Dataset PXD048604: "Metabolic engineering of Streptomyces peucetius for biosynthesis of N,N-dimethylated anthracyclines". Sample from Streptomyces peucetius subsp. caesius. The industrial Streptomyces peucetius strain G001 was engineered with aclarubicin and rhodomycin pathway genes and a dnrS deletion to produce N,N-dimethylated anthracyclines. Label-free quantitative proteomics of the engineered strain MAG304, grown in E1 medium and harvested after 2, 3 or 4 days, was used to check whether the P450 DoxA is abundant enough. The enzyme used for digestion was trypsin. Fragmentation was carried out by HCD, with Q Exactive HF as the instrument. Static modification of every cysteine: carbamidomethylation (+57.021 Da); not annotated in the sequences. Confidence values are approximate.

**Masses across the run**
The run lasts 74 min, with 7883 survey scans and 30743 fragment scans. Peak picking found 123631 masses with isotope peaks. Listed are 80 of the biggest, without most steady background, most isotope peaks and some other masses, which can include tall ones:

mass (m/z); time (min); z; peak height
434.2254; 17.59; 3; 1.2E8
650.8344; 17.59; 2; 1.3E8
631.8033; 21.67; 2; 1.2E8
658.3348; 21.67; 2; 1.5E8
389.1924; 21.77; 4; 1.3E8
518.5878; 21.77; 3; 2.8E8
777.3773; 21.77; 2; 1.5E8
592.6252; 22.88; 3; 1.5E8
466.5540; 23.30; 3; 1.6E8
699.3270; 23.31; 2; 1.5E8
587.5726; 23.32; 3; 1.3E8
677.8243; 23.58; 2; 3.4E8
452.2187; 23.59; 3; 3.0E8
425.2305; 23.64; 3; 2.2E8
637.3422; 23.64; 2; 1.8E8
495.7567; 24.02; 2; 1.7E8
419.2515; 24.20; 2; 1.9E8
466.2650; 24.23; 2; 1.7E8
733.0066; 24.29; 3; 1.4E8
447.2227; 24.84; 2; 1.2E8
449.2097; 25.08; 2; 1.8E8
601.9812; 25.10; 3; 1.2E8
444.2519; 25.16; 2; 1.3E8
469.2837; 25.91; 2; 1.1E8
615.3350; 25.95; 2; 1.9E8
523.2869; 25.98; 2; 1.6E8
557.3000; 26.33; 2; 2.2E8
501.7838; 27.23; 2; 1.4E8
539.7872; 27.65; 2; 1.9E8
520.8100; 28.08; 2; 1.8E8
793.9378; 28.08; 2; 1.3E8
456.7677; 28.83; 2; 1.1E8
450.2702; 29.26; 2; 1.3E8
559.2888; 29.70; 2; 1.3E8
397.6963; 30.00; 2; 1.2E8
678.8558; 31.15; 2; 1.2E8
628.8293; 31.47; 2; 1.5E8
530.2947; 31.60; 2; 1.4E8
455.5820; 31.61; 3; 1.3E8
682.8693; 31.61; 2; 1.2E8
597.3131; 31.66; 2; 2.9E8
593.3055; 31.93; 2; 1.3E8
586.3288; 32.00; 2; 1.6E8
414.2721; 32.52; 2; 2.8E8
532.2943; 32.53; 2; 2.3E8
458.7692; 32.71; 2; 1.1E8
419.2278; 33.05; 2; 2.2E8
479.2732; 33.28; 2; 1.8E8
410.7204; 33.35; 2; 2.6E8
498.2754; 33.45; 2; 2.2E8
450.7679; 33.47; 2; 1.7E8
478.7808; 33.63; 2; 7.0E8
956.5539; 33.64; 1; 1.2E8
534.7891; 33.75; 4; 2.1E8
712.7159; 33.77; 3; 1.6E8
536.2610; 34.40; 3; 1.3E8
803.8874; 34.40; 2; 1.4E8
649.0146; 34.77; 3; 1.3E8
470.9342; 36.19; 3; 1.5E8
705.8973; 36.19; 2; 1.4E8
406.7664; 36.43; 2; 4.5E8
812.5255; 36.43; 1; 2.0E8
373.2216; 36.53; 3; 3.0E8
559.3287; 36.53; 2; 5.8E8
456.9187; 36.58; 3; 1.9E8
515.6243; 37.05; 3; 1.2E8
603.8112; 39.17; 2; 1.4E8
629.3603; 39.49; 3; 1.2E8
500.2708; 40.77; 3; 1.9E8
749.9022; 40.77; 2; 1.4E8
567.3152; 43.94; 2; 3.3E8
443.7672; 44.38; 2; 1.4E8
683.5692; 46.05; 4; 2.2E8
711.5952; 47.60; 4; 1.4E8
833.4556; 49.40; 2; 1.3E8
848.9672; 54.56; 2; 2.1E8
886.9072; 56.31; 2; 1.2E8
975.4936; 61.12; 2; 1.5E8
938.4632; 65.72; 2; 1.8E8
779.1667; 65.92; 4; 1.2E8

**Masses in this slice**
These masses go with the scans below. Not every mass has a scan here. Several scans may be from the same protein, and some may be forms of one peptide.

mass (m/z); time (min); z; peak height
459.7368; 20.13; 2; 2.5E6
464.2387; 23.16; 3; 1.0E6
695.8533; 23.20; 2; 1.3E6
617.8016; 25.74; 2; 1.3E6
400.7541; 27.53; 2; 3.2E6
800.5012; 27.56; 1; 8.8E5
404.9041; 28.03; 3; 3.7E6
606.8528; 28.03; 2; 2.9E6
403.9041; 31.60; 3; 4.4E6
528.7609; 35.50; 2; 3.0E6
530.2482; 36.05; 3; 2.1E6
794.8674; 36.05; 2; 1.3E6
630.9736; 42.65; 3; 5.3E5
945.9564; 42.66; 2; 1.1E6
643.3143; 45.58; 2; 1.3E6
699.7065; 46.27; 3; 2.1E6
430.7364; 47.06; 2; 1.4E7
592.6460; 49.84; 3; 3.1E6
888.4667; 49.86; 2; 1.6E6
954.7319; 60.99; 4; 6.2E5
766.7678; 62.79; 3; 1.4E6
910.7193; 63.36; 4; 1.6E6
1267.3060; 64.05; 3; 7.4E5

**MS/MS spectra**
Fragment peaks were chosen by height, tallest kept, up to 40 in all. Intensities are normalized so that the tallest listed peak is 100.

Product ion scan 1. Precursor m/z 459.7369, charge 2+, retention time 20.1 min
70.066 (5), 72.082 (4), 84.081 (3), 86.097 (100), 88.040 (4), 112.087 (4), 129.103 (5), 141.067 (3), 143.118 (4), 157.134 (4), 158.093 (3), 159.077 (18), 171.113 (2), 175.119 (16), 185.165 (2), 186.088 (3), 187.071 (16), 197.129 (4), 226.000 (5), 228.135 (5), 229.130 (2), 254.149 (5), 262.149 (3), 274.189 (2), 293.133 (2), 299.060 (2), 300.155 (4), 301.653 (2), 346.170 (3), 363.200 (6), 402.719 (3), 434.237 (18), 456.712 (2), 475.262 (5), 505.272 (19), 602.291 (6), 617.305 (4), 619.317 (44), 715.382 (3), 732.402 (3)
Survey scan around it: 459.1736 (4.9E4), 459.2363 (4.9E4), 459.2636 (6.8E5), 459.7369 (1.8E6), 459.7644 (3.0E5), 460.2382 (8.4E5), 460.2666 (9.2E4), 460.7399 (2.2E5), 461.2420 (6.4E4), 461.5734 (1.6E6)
Assignment: DAINAATSR
Confidence: 0.99
Alternative assignments: none
Peak labels:
* 86.097 = imm. L/I
* 88.040 = a1
* 112.087 = imm. R-NH3
* 158.093 = y1-NH3
* 159.077 = a2
* 175.119 = y1
* 186.088 = int. NA
* 187.071 = b2
* 228.135 = int. IN
* 262.149 = y2
* 300.155 = b3
* 346.170 = y3-NH3
* 363.200 = y3
* 434.237 = y4
* 505.272 = y5
* 602.291 = y6-NH3
* 619.317 = y6
* 732.402 = y7

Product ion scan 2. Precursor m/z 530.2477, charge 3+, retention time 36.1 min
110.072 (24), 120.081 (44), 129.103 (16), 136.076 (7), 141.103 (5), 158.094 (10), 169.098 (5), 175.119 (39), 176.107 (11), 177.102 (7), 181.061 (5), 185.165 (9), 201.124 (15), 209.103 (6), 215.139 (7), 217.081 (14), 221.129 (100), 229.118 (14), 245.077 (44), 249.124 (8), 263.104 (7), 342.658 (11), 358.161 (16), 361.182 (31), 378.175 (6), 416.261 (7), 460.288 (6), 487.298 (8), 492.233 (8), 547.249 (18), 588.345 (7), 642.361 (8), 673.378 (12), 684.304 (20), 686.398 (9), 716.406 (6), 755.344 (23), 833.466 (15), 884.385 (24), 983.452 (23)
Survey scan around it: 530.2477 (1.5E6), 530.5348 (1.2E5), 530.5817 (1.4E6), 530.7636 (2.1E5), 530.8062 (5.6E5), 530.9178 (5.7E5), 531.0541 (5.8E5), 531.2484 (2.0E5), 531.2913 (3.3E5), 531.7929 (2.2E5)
Assignment: TFDEIVEAHADGER
Confidence: 0.99
Alternative assignments: none
Peak labels:
* 110.072 = imm. H
* 120.081 = imm. F
* 158.094 = y1-NH3
* 175.119 = y1
* 201.124 = int. VE-CO
* 209.103 = int. AH
* 217.081 = int. DE-CO
* 221.129 = a2
* 229.118 = int. VE
* 245.077 = int. DE
* 249.124 = b2
* 263.104 = int. FD
* 342.658 = y6^2
* 358.161 = int. DEI
* 361.182 = y3
* 378.175 = y7^2
* 492.233 = y9^2
* 547.249 = y5
* 684.304 = y6
* 755.344 = y7
* 884.385 = y8
* 983.452 = y9

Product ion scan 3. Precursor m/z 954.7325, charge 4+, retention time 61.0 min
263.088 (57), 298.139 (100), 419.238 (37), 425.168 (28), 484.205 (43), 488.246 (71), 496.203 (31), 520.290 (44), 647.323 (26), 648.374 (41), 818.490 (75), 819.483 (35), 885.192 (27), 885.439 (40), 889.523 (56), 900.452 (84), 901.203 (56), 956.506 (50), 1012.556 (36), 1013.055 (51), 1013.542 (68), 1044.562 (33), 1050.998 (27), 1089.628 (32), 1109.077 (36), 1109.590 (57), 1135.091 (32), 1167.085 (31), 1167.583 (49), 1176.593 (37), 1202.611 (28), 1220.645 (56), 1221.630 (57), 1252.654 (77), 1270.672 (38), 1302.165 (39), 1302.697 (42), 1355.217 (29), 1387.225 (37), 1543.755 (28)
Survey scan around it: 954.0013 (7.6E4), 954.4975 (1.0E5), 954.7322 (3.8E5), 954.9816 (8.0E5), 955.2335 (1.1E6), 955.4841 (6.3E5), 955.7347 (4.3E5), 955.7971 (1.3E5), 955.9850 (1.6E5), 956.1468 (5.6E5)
Assignment: TNPEAGETGWGLVTADEPM[Oxidation]RPGTTLESLAGLKTPFR
Confidence: 0.90
Alternative assignments: none
Peak labels:
* 298.139 = int. PEA
* 419.238 = y3
* 425.168 = b4-NH3
* 484.205 = int. PEAGE
* 496.203 = b5-NH3
* 520.290 = y4
* 648.374 = y5
* 818.490 = y7
* 889.523 = y8
* 1012.556 = y19-CH4SO^2
* 1013.055 = y19-CH4SO^2 iso1
* 1044.562 = y19^2
* 1089.628 = y10
* 1109.077 = y20^2
* 1220.645 = y23-CH4SO^2
* 1252.654 = y23^2
* 1302.165 = y24^2
* 1355.217 = y26-CH4SO^2
* 1387.225 = y26^2

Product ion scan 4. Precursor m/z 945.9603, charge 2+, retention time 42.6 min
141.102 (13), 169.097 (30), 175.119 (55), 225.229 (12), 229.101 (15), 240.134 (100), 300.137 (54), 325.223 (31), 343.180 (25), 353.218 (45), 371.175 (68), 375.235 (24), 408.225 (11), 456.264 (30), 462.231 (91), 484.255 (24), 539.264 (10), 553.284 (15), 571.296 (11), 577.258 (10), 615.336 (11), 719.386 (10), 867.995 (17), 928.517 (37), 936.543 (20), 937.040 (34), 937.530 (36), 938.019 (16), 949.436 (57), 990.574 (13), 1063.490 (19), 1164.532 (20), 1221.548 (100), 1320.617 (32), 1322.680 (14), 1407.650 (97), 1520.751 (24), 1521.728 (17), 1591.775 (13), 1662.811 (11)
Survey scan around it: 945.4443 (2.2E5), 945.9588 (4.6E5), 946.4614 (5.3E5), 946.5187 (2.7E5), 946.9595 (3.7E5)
Assignment: MPAAISVGTNPQFDGTER
Confidence: 0.99
Alternative assignments: none
Peak labels:
* 141.102 = int. PA-CO
* 169.097 = int. PA
* 175.119 = y1
* 229.101 = b2
* 240.134 = int. PAA
* 300.137 = b3
* 343.180 = a4
* 353.218 = int. PAAI
* 371.175 = b4
* 456.264 = a5
* 462.231 = y4
* 484.255 = b5
* 553.284 = b6-H2O
* 571.296 = b6
* 577.258 = y5
* 949.436 = y8
* 1063.490 = y9
* 1164.532 = y10
* 1221.548 = y11
* 1320.617 = y12
* 1407.650 = y13
* 1591.775 = y15
* 1662.811 = y16

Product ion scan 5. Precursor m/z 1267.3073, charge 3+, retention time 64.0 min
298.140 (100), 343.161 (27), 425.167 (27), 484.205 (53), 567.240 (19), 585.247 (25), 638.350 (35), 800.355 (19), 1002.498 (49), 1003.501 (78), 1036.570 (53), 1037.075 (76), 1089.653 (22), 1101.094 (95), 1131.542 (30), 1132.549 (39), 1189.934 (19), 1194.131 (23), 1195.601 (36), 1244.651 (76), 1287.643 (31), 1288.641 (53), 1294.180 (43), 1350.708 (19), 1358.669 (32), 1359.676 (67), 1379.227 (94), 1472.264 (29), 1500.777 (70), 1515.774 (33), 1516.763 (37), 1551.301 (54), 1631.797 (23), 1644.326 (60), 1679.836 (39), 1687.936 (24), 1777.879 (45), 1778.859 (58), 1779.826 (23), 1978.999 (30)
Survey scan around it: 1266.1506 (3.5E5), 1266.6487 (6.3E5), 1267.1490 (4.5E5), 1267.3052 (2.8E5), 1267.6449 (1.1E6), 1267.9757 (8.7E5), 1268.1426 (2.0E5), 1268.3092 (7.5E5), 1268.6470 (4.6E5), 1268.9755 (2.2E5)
Relative to scan 3, the neutral mass is about 16.00 Da lighter. Moved by the same mass, divided by the ion's charge: that scan's y19^2 to 1036.570, y20^2 to 1101.094, y23^2 to 1244.651, y24^2 to 1294.180, y26^2 to 1379.227.
Assignment: TNPEAGETGWGLVTADEPMRPGTTLESLAGLKTPFR
Confidence: 0.90
Alternative assignments: none
Peak labels:
* 298.140 = int. PEA
* 425.167 = b4-NH3
* 484.205 = int. PEAGE
* 585.247 = int. PEAGET
* 800.355 = b8
* 1036.570 = y19^2
* 1037.075 = y19^2 iso1
* 1089.653 = y10
* 1101.094 = y20^2
* 1194.131 = y22^2
* 1195.601 = y34^3
* 1244.651 = y23^2
* 1294.180 = y24^2
* 1350.708 = y25^2
* 1379.227 = y26^2
* 1472.264 = y27^2
* 1500.777 = y28^2
* 1551.301 = y29^2
* 1631.797 = b32-H2O^2
* 1644.326 = y31^2
* 1679.836 = y32^2
* 1687.936 = y16

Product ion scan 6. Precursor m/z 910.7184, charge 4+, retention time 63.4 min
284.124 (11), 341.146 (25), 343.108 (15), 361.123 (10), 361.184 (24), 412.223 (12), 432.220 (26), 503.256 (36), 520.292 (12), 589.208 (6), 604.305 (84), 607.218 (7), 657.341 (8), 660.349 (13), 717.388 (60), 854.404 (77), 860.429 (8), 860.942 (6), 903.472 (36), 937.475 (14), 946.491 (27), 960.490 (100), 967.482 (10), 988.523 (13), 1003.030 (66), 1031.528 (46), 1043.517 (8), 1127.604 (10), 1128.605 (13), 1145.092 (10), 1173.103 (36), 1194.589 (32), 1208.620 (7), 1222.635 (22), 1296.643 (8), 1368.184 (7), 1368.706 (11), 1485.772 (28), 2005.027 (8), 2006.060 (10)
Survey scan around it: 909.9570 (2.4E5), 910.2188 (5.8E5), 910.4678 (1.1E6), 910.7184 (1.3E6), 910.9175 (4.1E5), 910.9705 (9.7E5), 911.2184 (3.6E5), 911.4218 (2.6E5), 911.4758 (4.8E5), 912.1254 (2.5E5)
Assignment: GRELGFPTANVETLPHTAIPADGVYAGWLTAAGER isolated at M+2
Confidence: 0.90
Alternative assignments: none
Peak labels:
* 284.124 = int. PAD
* 341.146 = int. PADG
* 361.184 = y3
* 432.220 = y4
* 503.256 = y5
* 520.292 = int. PHTAI
* 604.305 = y6
* 660.349 = b6
* 717.388 = y7
* 903.472 = y8
* 937.475 = b18-H2O^2
* 946.491 = b18^2
* 960.490 = y9
* 1003.030 = b19^2
* 1031.528 = y10
* 1043.517 = b10
* 1173.103 = b23^2
* 1194.589 = y11
* 1222.635 = b24^2
* 1368.184 = b27^2
* 1485.772 = b14
* 2005.027 = b19

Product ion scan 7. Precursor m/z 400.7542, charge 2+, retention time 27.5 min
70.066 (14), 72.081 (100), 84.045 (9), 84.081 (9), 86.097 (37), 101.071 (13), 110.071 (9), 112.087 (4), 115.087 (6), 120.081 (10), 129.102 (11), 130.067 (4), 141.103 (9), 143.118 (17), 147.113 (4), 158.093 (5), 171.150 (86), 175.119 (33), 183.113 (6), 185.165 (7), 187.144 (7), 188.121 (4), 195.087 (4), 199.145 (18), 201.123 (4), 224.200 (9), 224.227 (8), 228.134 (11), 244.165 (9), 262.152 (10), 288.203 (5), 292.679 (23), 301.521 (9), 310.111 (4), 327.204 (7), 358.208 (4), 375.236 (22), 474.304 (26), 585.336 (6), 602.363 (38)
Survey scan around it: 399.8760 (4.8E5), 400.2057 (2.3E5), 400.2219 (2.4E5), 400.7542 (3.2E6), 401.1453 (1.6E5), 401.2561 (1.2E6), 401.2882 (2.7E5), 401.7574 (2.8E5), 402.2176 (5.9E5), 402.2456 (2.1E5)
Assignment: VVQVLSR
Confidence: 0.99
Alternative assignments: none
Peak labels:
* 72.081 = imm. V
* 84.045 = imm. Q-NH3
* 86.097 = imm. L/I
* 101.071 = imm. Q
* 112.087 = imm. R-NH3
* 158.093 = y1-NH3
* 171.150 = a2
* 175.119 = y1
* 183.113 = int. LS-H2O
* 199.145 = b2
* 201.123 = int. LS
* 228.134 = int. VQ
* 262.152 = y2
* 292.679 = y5-H2O^2
* 327.204 = b3
* 358.208 = y3-NH3
* 375.236 = y3
* 474.304 = y4
* 585.336 = y5-NH3
* 602.363 = y5

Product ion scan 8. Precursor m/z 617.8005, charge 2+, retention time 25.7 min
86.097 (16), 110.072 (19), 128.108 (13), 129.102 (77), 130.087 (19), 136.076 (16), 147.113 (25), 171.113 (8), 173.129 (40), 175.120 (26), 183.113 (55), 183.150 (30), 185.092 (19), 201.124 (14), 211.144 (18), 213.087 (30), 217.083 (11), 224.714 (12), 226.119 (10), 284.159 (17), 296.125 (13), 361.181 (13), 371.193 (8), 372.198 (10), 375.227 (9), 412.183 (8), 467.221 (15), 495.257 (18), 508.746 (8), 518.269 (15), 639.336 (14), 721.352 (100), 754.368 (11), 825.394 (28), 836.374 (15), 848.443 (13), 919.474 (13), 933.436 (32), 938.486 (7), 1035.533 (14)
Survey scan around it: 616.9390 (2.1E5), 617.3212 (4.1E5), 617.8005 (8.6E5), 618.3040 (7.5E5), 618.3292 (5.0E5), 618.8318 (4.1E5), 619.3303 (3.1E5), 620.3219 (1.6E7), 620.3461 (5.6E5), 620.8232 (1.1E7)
Assignment: VTTPDPEGQYK
Confidence: 0.99
Alternative assignments: none
Peak labels:
* 129.102 = y1-H2O
* 130.087 = y1-NH3
* 136.076 = imm. Y
* 147.113 = y1
* 173.129 = a2
* 183.113 = b2-H2O
* 185.092 = int. PD-CO
* 201.124 = b2
* 213.087 = int. PD
* 284.159 = b3-H2O
* 361.181 = y6^2
* 412.183 = int. PEGQ
* 467.221 = y8^2
* 495.257 = y4
* 508.746 = y9-H2O^2
* 721.352 = y6
* 836.374 = y7
* 933.436 = y8
Further peaks fit a co-eluting peptide: TVPLADAAQGHR (2+), giving y1 175.120, y6 639.336, y8 825.394, y9 938.486, y10 1035.533

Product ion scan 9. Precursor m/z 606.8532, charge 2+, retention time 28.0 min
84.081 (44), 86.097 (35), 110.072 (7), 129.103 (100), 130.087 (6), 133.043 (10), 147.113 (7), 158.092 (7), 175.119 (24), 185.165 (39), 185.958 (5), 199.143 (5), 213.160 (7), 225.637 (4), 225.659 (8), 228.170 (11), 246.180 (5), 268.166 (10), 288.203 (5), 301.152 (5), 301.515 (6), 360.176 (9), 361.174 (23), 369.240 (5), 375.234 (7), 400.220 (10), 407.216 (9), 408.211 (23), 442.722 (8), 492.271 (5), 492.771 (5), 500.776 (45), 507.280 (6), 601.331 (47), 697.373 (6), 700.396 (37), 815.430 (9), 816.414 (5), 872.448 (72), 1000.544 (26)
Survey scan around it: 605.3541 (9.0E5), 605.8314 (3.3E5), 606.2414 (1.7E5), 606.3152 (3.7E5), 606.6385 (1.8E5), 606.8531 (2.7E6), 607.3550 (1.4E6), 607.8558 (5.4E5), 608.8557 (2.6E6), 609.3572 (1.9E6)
Assignment: IVKGDVPESLR
Confidence: 0.99
Alternative assignments: none
Peak labels:
* 84.081 = imm. K-NH3
* 86.097 = imm. L/I
* 158.092 = y1-NH3
* 175.119 = y1
* 185.165 = a2
* 213.160 = b2
* 228.170 = int. VK
* 288.203 = y2
* 301.152 = int. KGD
* 375.234 = y3
* 400.220 = int. VKGD
* 500.776 = y9^2
* 601.331 = y5
* 700.396 = y6
* 815.430 = y7
* 872.448 = y8
* 1000.544 = y9

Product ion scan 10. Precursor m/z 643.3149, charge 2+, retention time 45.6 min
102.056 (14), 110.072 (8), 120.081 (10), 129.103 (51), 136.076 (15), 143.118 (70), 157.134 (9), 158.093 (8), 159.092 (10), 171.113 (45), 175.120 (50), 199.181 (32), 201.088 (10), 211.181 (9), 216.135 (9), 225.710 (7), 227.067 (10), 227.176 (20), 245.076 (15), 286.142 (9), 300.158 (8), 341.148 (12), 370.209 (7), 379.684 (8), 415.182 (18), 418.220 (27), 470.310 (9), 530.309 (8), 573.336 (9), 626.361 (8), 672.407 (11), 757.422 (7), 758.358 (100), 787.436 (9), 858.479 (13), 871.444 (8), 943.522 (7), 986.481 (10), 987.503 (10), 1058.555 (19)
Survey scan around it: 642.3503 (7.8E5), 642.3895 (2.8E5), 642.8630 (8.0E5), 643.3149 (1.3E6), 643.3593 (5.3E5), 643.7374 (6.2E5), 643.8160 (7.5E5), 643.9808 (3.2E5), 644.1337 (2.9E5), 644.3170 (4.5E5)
Assignment: GLEDIPQDWGR
Confidence: 0.99
Alternative assignments: none
Peak labels:
* 102.056 = imm. E
* 143.118 = a2
* 158.093 = y1-NH3
* 159.092 = imm. W
* 171.113 = b2
* 175.120 = y1
* 227.067 = int. ED-H2O
* 245.076 = int. ED
* 300.158 = b3
* 341.148 = int. PQD
* 379.684 = y6^2
* 415.182 = b4
* 418.220 = y3
* 758.358 = y6
* 871.444 = y7
* 986.481 = y8

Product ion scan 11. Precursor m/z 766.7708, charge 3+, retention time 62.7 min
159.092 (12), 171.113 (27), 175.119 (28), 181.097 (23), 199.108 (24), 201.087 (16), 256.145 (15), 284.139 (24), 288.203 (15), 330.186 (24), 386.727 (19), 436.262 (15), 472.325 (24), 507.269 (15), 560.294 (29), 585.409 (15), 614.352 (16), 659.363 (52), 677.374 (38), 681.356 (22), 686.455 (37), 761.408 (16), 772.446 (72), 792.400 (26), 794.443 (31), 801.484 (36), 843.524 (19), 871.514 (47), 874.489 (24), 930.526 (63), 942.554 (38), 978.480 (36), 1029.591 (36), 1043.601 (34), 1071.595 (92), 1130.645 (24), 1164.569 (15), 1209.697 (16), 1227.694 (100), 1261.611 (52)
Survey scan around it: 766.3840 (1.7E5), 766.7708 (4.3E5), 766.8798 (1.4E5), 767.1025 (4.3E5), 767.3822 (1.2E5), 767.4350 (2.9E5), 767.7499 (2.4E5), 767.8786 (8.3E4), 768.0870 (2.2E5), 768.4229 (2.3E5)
Assignment: RFQQVLVAEPTVEDTIAILR
Confidence: 0.99
Alternative assignments: none
Peak labels:
* 171.113 = int. VA
* 175.119 = y1
* 181.097 = int. PT-H2O
* 199.108 = int. PT
* 201.087 = int. AE
* 288.203 = y2
* 330.186 = b5^2
* 386.727 = b6^2
* 436.262 = b7^2
* 472.325 = y4
* 560.294 = b4
* 585.409 = y5
* 614.352 = y11^2
* 659.363 = b5
* 686.455 = y6
* 772.446 = b6
* 801.484 = y7
* 843.524 = a7
* 871.514 = b7
* 930.526 = y8
* 942.554 = b8
* 1029.591 = y9
* 1043.601 = a9
* 1071.595 = b9
* 1130.645 = y10
* 1227.694 = y11

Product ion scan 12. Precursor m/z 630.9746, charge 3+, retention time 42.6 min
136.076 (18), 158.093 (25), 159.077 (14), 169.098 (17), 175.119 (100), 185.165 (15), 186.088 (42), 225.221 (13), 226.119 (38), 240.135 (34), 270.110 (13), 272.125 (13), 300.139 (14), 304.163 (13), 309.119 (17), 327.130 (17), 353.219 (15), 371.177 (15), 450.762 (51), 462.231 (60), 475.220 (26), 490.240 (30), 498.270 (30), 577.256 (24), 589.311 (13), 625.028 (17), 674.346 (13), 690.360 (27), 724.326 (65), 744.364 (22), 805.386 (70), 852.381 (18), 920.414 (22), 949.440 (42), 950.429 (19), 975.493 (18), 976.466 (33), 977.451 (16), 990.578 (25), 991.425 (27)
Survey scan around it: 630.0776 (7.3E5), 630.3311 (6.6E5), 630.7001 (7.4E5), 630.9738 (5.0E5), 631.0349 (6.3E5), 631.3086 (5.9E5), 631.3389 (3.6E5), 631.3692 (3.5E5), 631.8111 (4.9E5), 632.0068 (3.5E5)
Same neutral mass as scan 4, at another charge and at about the same time. Shared peaks include scan 4's b3, b4, y1, y4, y5 and y8.
Assignment: MPAAISVGTNPQFDGTER
Confidence: 0.99
Alternative assignments: none
Peak labels:
* 158.093 = y1-NH3
* 175.119 = y1
* 240.135 = int. PAA
* 300.139 = b3
* 304.163 = y2
* 353.219 = int. PAAI
* 371.177 = b4
* 462.231 = y4
* 475.220 = y8^2
* 577.256 = y5
* 724.326 = y6
* 852.381 = y7
* 949.440 = y8

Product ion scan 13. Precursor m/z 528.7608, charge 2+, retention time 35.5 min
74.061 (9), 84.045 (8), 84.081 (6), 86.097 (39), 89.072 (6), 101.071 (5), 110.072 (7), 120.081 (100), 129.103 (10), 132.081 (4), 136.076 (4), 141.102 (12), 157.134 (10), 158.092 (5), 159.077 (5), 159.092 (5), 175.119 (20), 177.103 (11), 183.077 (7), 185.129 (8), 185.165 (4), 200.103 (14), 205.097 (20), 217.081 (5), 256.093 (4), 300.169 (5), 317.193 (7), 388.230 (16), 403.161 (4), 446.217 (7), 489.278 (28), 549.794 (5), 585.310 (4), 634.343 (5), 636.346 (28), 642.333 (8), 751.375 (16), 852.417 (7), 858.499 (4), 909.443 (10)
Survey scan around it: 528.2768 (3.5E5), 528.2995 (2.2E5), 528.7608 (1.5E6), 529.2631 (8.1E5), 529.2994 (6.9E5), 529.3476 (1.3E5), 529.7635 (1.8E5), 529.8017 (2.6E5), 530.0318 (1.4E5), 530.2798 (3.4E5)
Assignment: FGTDFTAAAR
Confidence: 0.99
Alternative assignments: none
Peak labels:
* 74.061 = imm. T
* 120.081 = imm. F
* 158.092 = y1-NH3
* 159.077 = int. GT
* 175.119 = y1
* 177.103 = a2
* 205.097 = b2
* 217.081 = int. TD
* 300.169 = y3-NH3
* 317.193 = y3
* 388.230 = y4
* 403.161 = b4-H2O
* 446.217 = y9-H2O^2
* 489.278 = y5
* 636.346 = y6
* 751.375 = y7
* 852.417 = y8
* 909.443 = y9

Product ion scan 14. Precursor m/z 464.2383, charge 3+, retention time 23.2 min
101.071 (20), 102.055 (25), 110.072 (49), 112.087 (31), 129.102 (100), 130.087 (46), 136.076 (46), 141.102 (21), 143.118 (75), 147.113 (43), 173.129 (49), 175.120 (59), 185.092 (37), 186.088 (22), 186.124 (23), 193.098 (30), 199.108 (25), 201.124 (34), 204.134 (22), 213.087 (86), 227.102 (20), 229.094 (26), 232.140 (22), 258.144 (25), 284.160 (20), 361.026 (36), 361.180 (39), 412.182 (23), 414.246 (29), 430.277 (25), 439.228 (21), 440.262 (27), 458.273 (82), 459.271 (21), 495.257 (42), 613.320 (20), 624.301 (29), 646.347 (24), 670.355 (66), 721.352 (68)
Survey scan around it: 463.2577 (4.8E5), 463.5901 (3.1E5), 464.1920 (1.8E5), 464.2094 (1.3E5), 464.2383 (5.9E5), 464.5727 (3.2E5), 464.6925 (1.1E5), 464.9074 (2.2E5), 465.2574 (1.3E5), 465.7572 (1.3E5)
Relative to scan 8, the neutral mass is about 156.11 Da heavier. Recurring here: scan 8's y1, y4, y6 and y6^2.
Assignment: RVTTPDPEGQYK
Confidence: 0.90
Alternative assignments: none
Peak labels:
* 101.071 = imm. Q
* 102.055 = imm. E
* 112.087 = imm. R-NH3
* 129.102 = y1-H2O
* 130.087 = y1-NH3
* 136.076 = imm. Y
* 147.113 = y1
* 361.180 = y6^2
* 412.182 = int. PEGQ
* 430.277 = a4
* 440.262 = b4-H2O
* 458.273 = b4
* 495.257 = y4
* 624.301 = y5
* 670.355 = b6
* 721.352 = y6

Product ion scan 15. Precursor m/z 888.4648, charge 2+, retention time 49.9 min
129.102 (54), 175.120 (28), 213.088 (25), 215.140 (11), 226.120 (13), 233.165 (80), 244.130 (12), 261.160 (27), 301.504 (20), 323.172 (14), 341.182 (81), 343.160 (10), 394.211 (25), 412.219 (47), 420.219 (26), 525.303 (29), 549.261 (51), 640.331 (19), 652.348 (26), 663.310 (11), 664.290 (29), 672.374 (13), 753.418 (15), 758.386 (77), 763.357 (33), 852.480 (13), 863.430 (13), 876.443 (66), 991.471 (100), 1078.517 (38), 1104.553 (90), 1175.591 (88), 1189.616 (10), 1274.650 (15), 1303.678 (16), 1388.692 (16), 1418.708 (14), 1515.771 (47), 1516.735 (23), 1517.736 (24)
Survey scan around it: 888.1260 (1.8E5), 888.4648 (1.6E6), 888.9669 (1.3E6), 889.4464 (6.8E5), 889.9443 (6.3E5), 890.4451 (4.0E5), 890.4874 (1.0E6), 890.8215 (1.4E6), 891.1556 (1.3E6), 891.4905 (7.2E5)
Assignment: FLPDKAIDLVDESASR
Confidence: 0.99
Alternative assignments: none
Peak labels:
* 175.120 = y1
* 213.088 = int. PD
* 233.165 = a2
* 244.130 = int. DK
* 261.160 = b2
* 341.182 = int. PDK
* 412.219 = int. PDKA
* 420.219 = y4
* 525.303 = int. PDKAI
* 549.261 = y5
* 640.331 = int. PDKAID
* 652.348 = y12^2
* 664.290 = y6
* 672.374 = b6
* 758.386 = y14^2
* 763.357 = y7
* 876.443 = y8
* 991.471 = y9
* 1104.553 = y10
* 1175.591 = y11
* 1303.678 = y12
* 1418.708 = y13
* 1515.771 = y14

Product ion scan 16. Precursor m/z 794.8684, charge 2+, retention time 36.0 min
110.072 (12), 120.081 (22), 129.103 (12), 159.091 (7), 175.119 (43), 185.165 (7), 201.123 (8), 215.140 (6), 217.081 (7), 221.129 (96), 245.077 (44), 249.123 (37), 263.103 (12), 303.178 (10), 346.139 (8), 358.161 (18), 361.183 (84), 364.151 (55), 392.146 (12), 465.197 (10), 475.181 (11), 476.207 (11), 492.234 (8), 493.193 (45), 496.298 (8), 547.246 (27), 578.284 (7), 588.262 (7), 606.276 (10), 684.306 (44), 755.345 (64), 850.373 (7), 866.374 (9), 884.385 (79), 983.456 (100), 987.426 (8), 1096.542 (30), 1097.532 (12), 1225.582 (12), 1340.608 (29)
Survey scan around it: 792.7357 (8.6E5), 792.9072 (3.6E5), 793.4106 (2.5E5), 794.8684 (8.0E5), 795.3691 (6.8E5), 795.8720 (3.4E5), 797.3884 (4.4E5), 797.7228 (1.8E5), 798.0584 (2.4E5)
The same neutral mass as scan 2, in a different charge state and at about the same time. Shared peaks include that scan's y1, y3, y5, y6, y7, y8, y9 and y9^2.
Assignment: TFDEIVEAHADGER
Confidence: 0.99
Alternative assignments: none
Peak labels:
* 110.072 = imm. H
* 120.081 = imm. F
* 175.119 = y1
* 217.081 = int. DE-CO
* 221.129 = a2
* 245.077 = int. DE
* 249.123 = b2
* 263.103 = int. FD
* 346.139 = b3-H2O
* 358.161 = int. DEI
* 361.183 = y3
* 364.151 = b3
* 392.146 = int. FDE
* 465.197 = a4
* 475.181 = b4-H2O
* 476.207 = y4
* 492.234 = y9^2
* 493.193 = b4
* 547.246 = y5
* 578.284 = a5
* 588.262 = b5-H2O
* 606.276 = b5
* 684.306 = y6
* 755.345 = y7
* 866.374 = y8-H2O
* 884.385 = y8
* 983.456 = y9
* 1096.542 = y10
* 1225.582 = y11
* 1340.608 = y12

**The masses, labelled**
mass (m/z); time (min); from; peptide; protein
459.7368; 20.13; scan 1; DAINAATSR; clpB
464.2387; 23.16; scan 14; RVTTPDPEGQYK; clpB
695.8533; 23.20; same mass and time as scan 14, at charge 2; RVTTPDPEGQYK; clpB
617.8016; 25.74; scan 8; VTTPDPEGQYK; clpB
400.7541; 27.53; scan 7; VVQVLSR; clpB
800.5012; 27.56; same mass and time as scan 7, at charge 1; VVQVLSR; clpB
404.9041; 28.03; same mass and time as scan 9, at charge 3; IVKGDVPESLR; clpB
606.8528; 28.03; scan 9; IVKGDVPESLR; clpB
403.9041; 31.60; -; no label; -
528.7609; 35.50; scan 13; FGTDFTAAAR; clpB
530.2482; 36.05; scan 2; TFDEIVEAHADGER; -
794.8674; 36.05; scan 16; TFDEIVEAHADGER; -
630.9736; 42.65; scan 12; MPAAISVGTNPQFDGTER; Riboflavin biosynthesis protein (A0ABY6ICL0)
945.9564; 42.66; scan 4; MPAAISVGTNPQFDGTER; Riboflavin biosynthesis protein (A0ABY6ICL0)
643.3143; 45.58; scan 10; GLEDIPQDWGR; Riboflavin biosynthesis protein (A0ABY6ICL0)
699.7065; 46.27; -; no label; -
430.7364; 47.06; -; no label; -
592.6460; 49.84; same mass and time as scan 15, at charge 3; FLPDKAIDLVDESASR; clpB
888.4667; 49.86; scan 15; FLPDKAIDLVDESASR; clpB
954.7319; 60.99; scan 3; TNPEAGETGWGLVTADEPM[Oxidation]RPGTTLESLAGLKTPFR; -
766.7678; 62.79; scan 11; RFQQVLVAEPTVEDTIAILR; clpB
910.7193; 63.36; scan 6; GRELGFPTANVETLPHTAIPADGVYAGWLTAAGER isolated at M+2; Riboflavin biosynthesis protein (A0ABY6ICL0)
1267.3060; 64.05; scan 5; TNPEAGETGWGLVTADEPMRPGTTLESLAGLKTPFR; -

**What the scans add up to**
- Scans 1, 7, 8, 9, 11, 13, 14 and 15: 8 peptides of Chaperone protein ClpB (clpB, A0ABY6ILD4). These scans cover residues 11-19, 149-160, 165-174, 191-197, 224-234, 334-353 and 387-402 of its 863 residues.
- Scans 4, 6, 10 and 12: 3 peptides of Riboflavin biosynthesis protein (OGH68_26995, A0ABY6ICL0). These scans cover residues 6-16 and 205-257 of its 318 residues.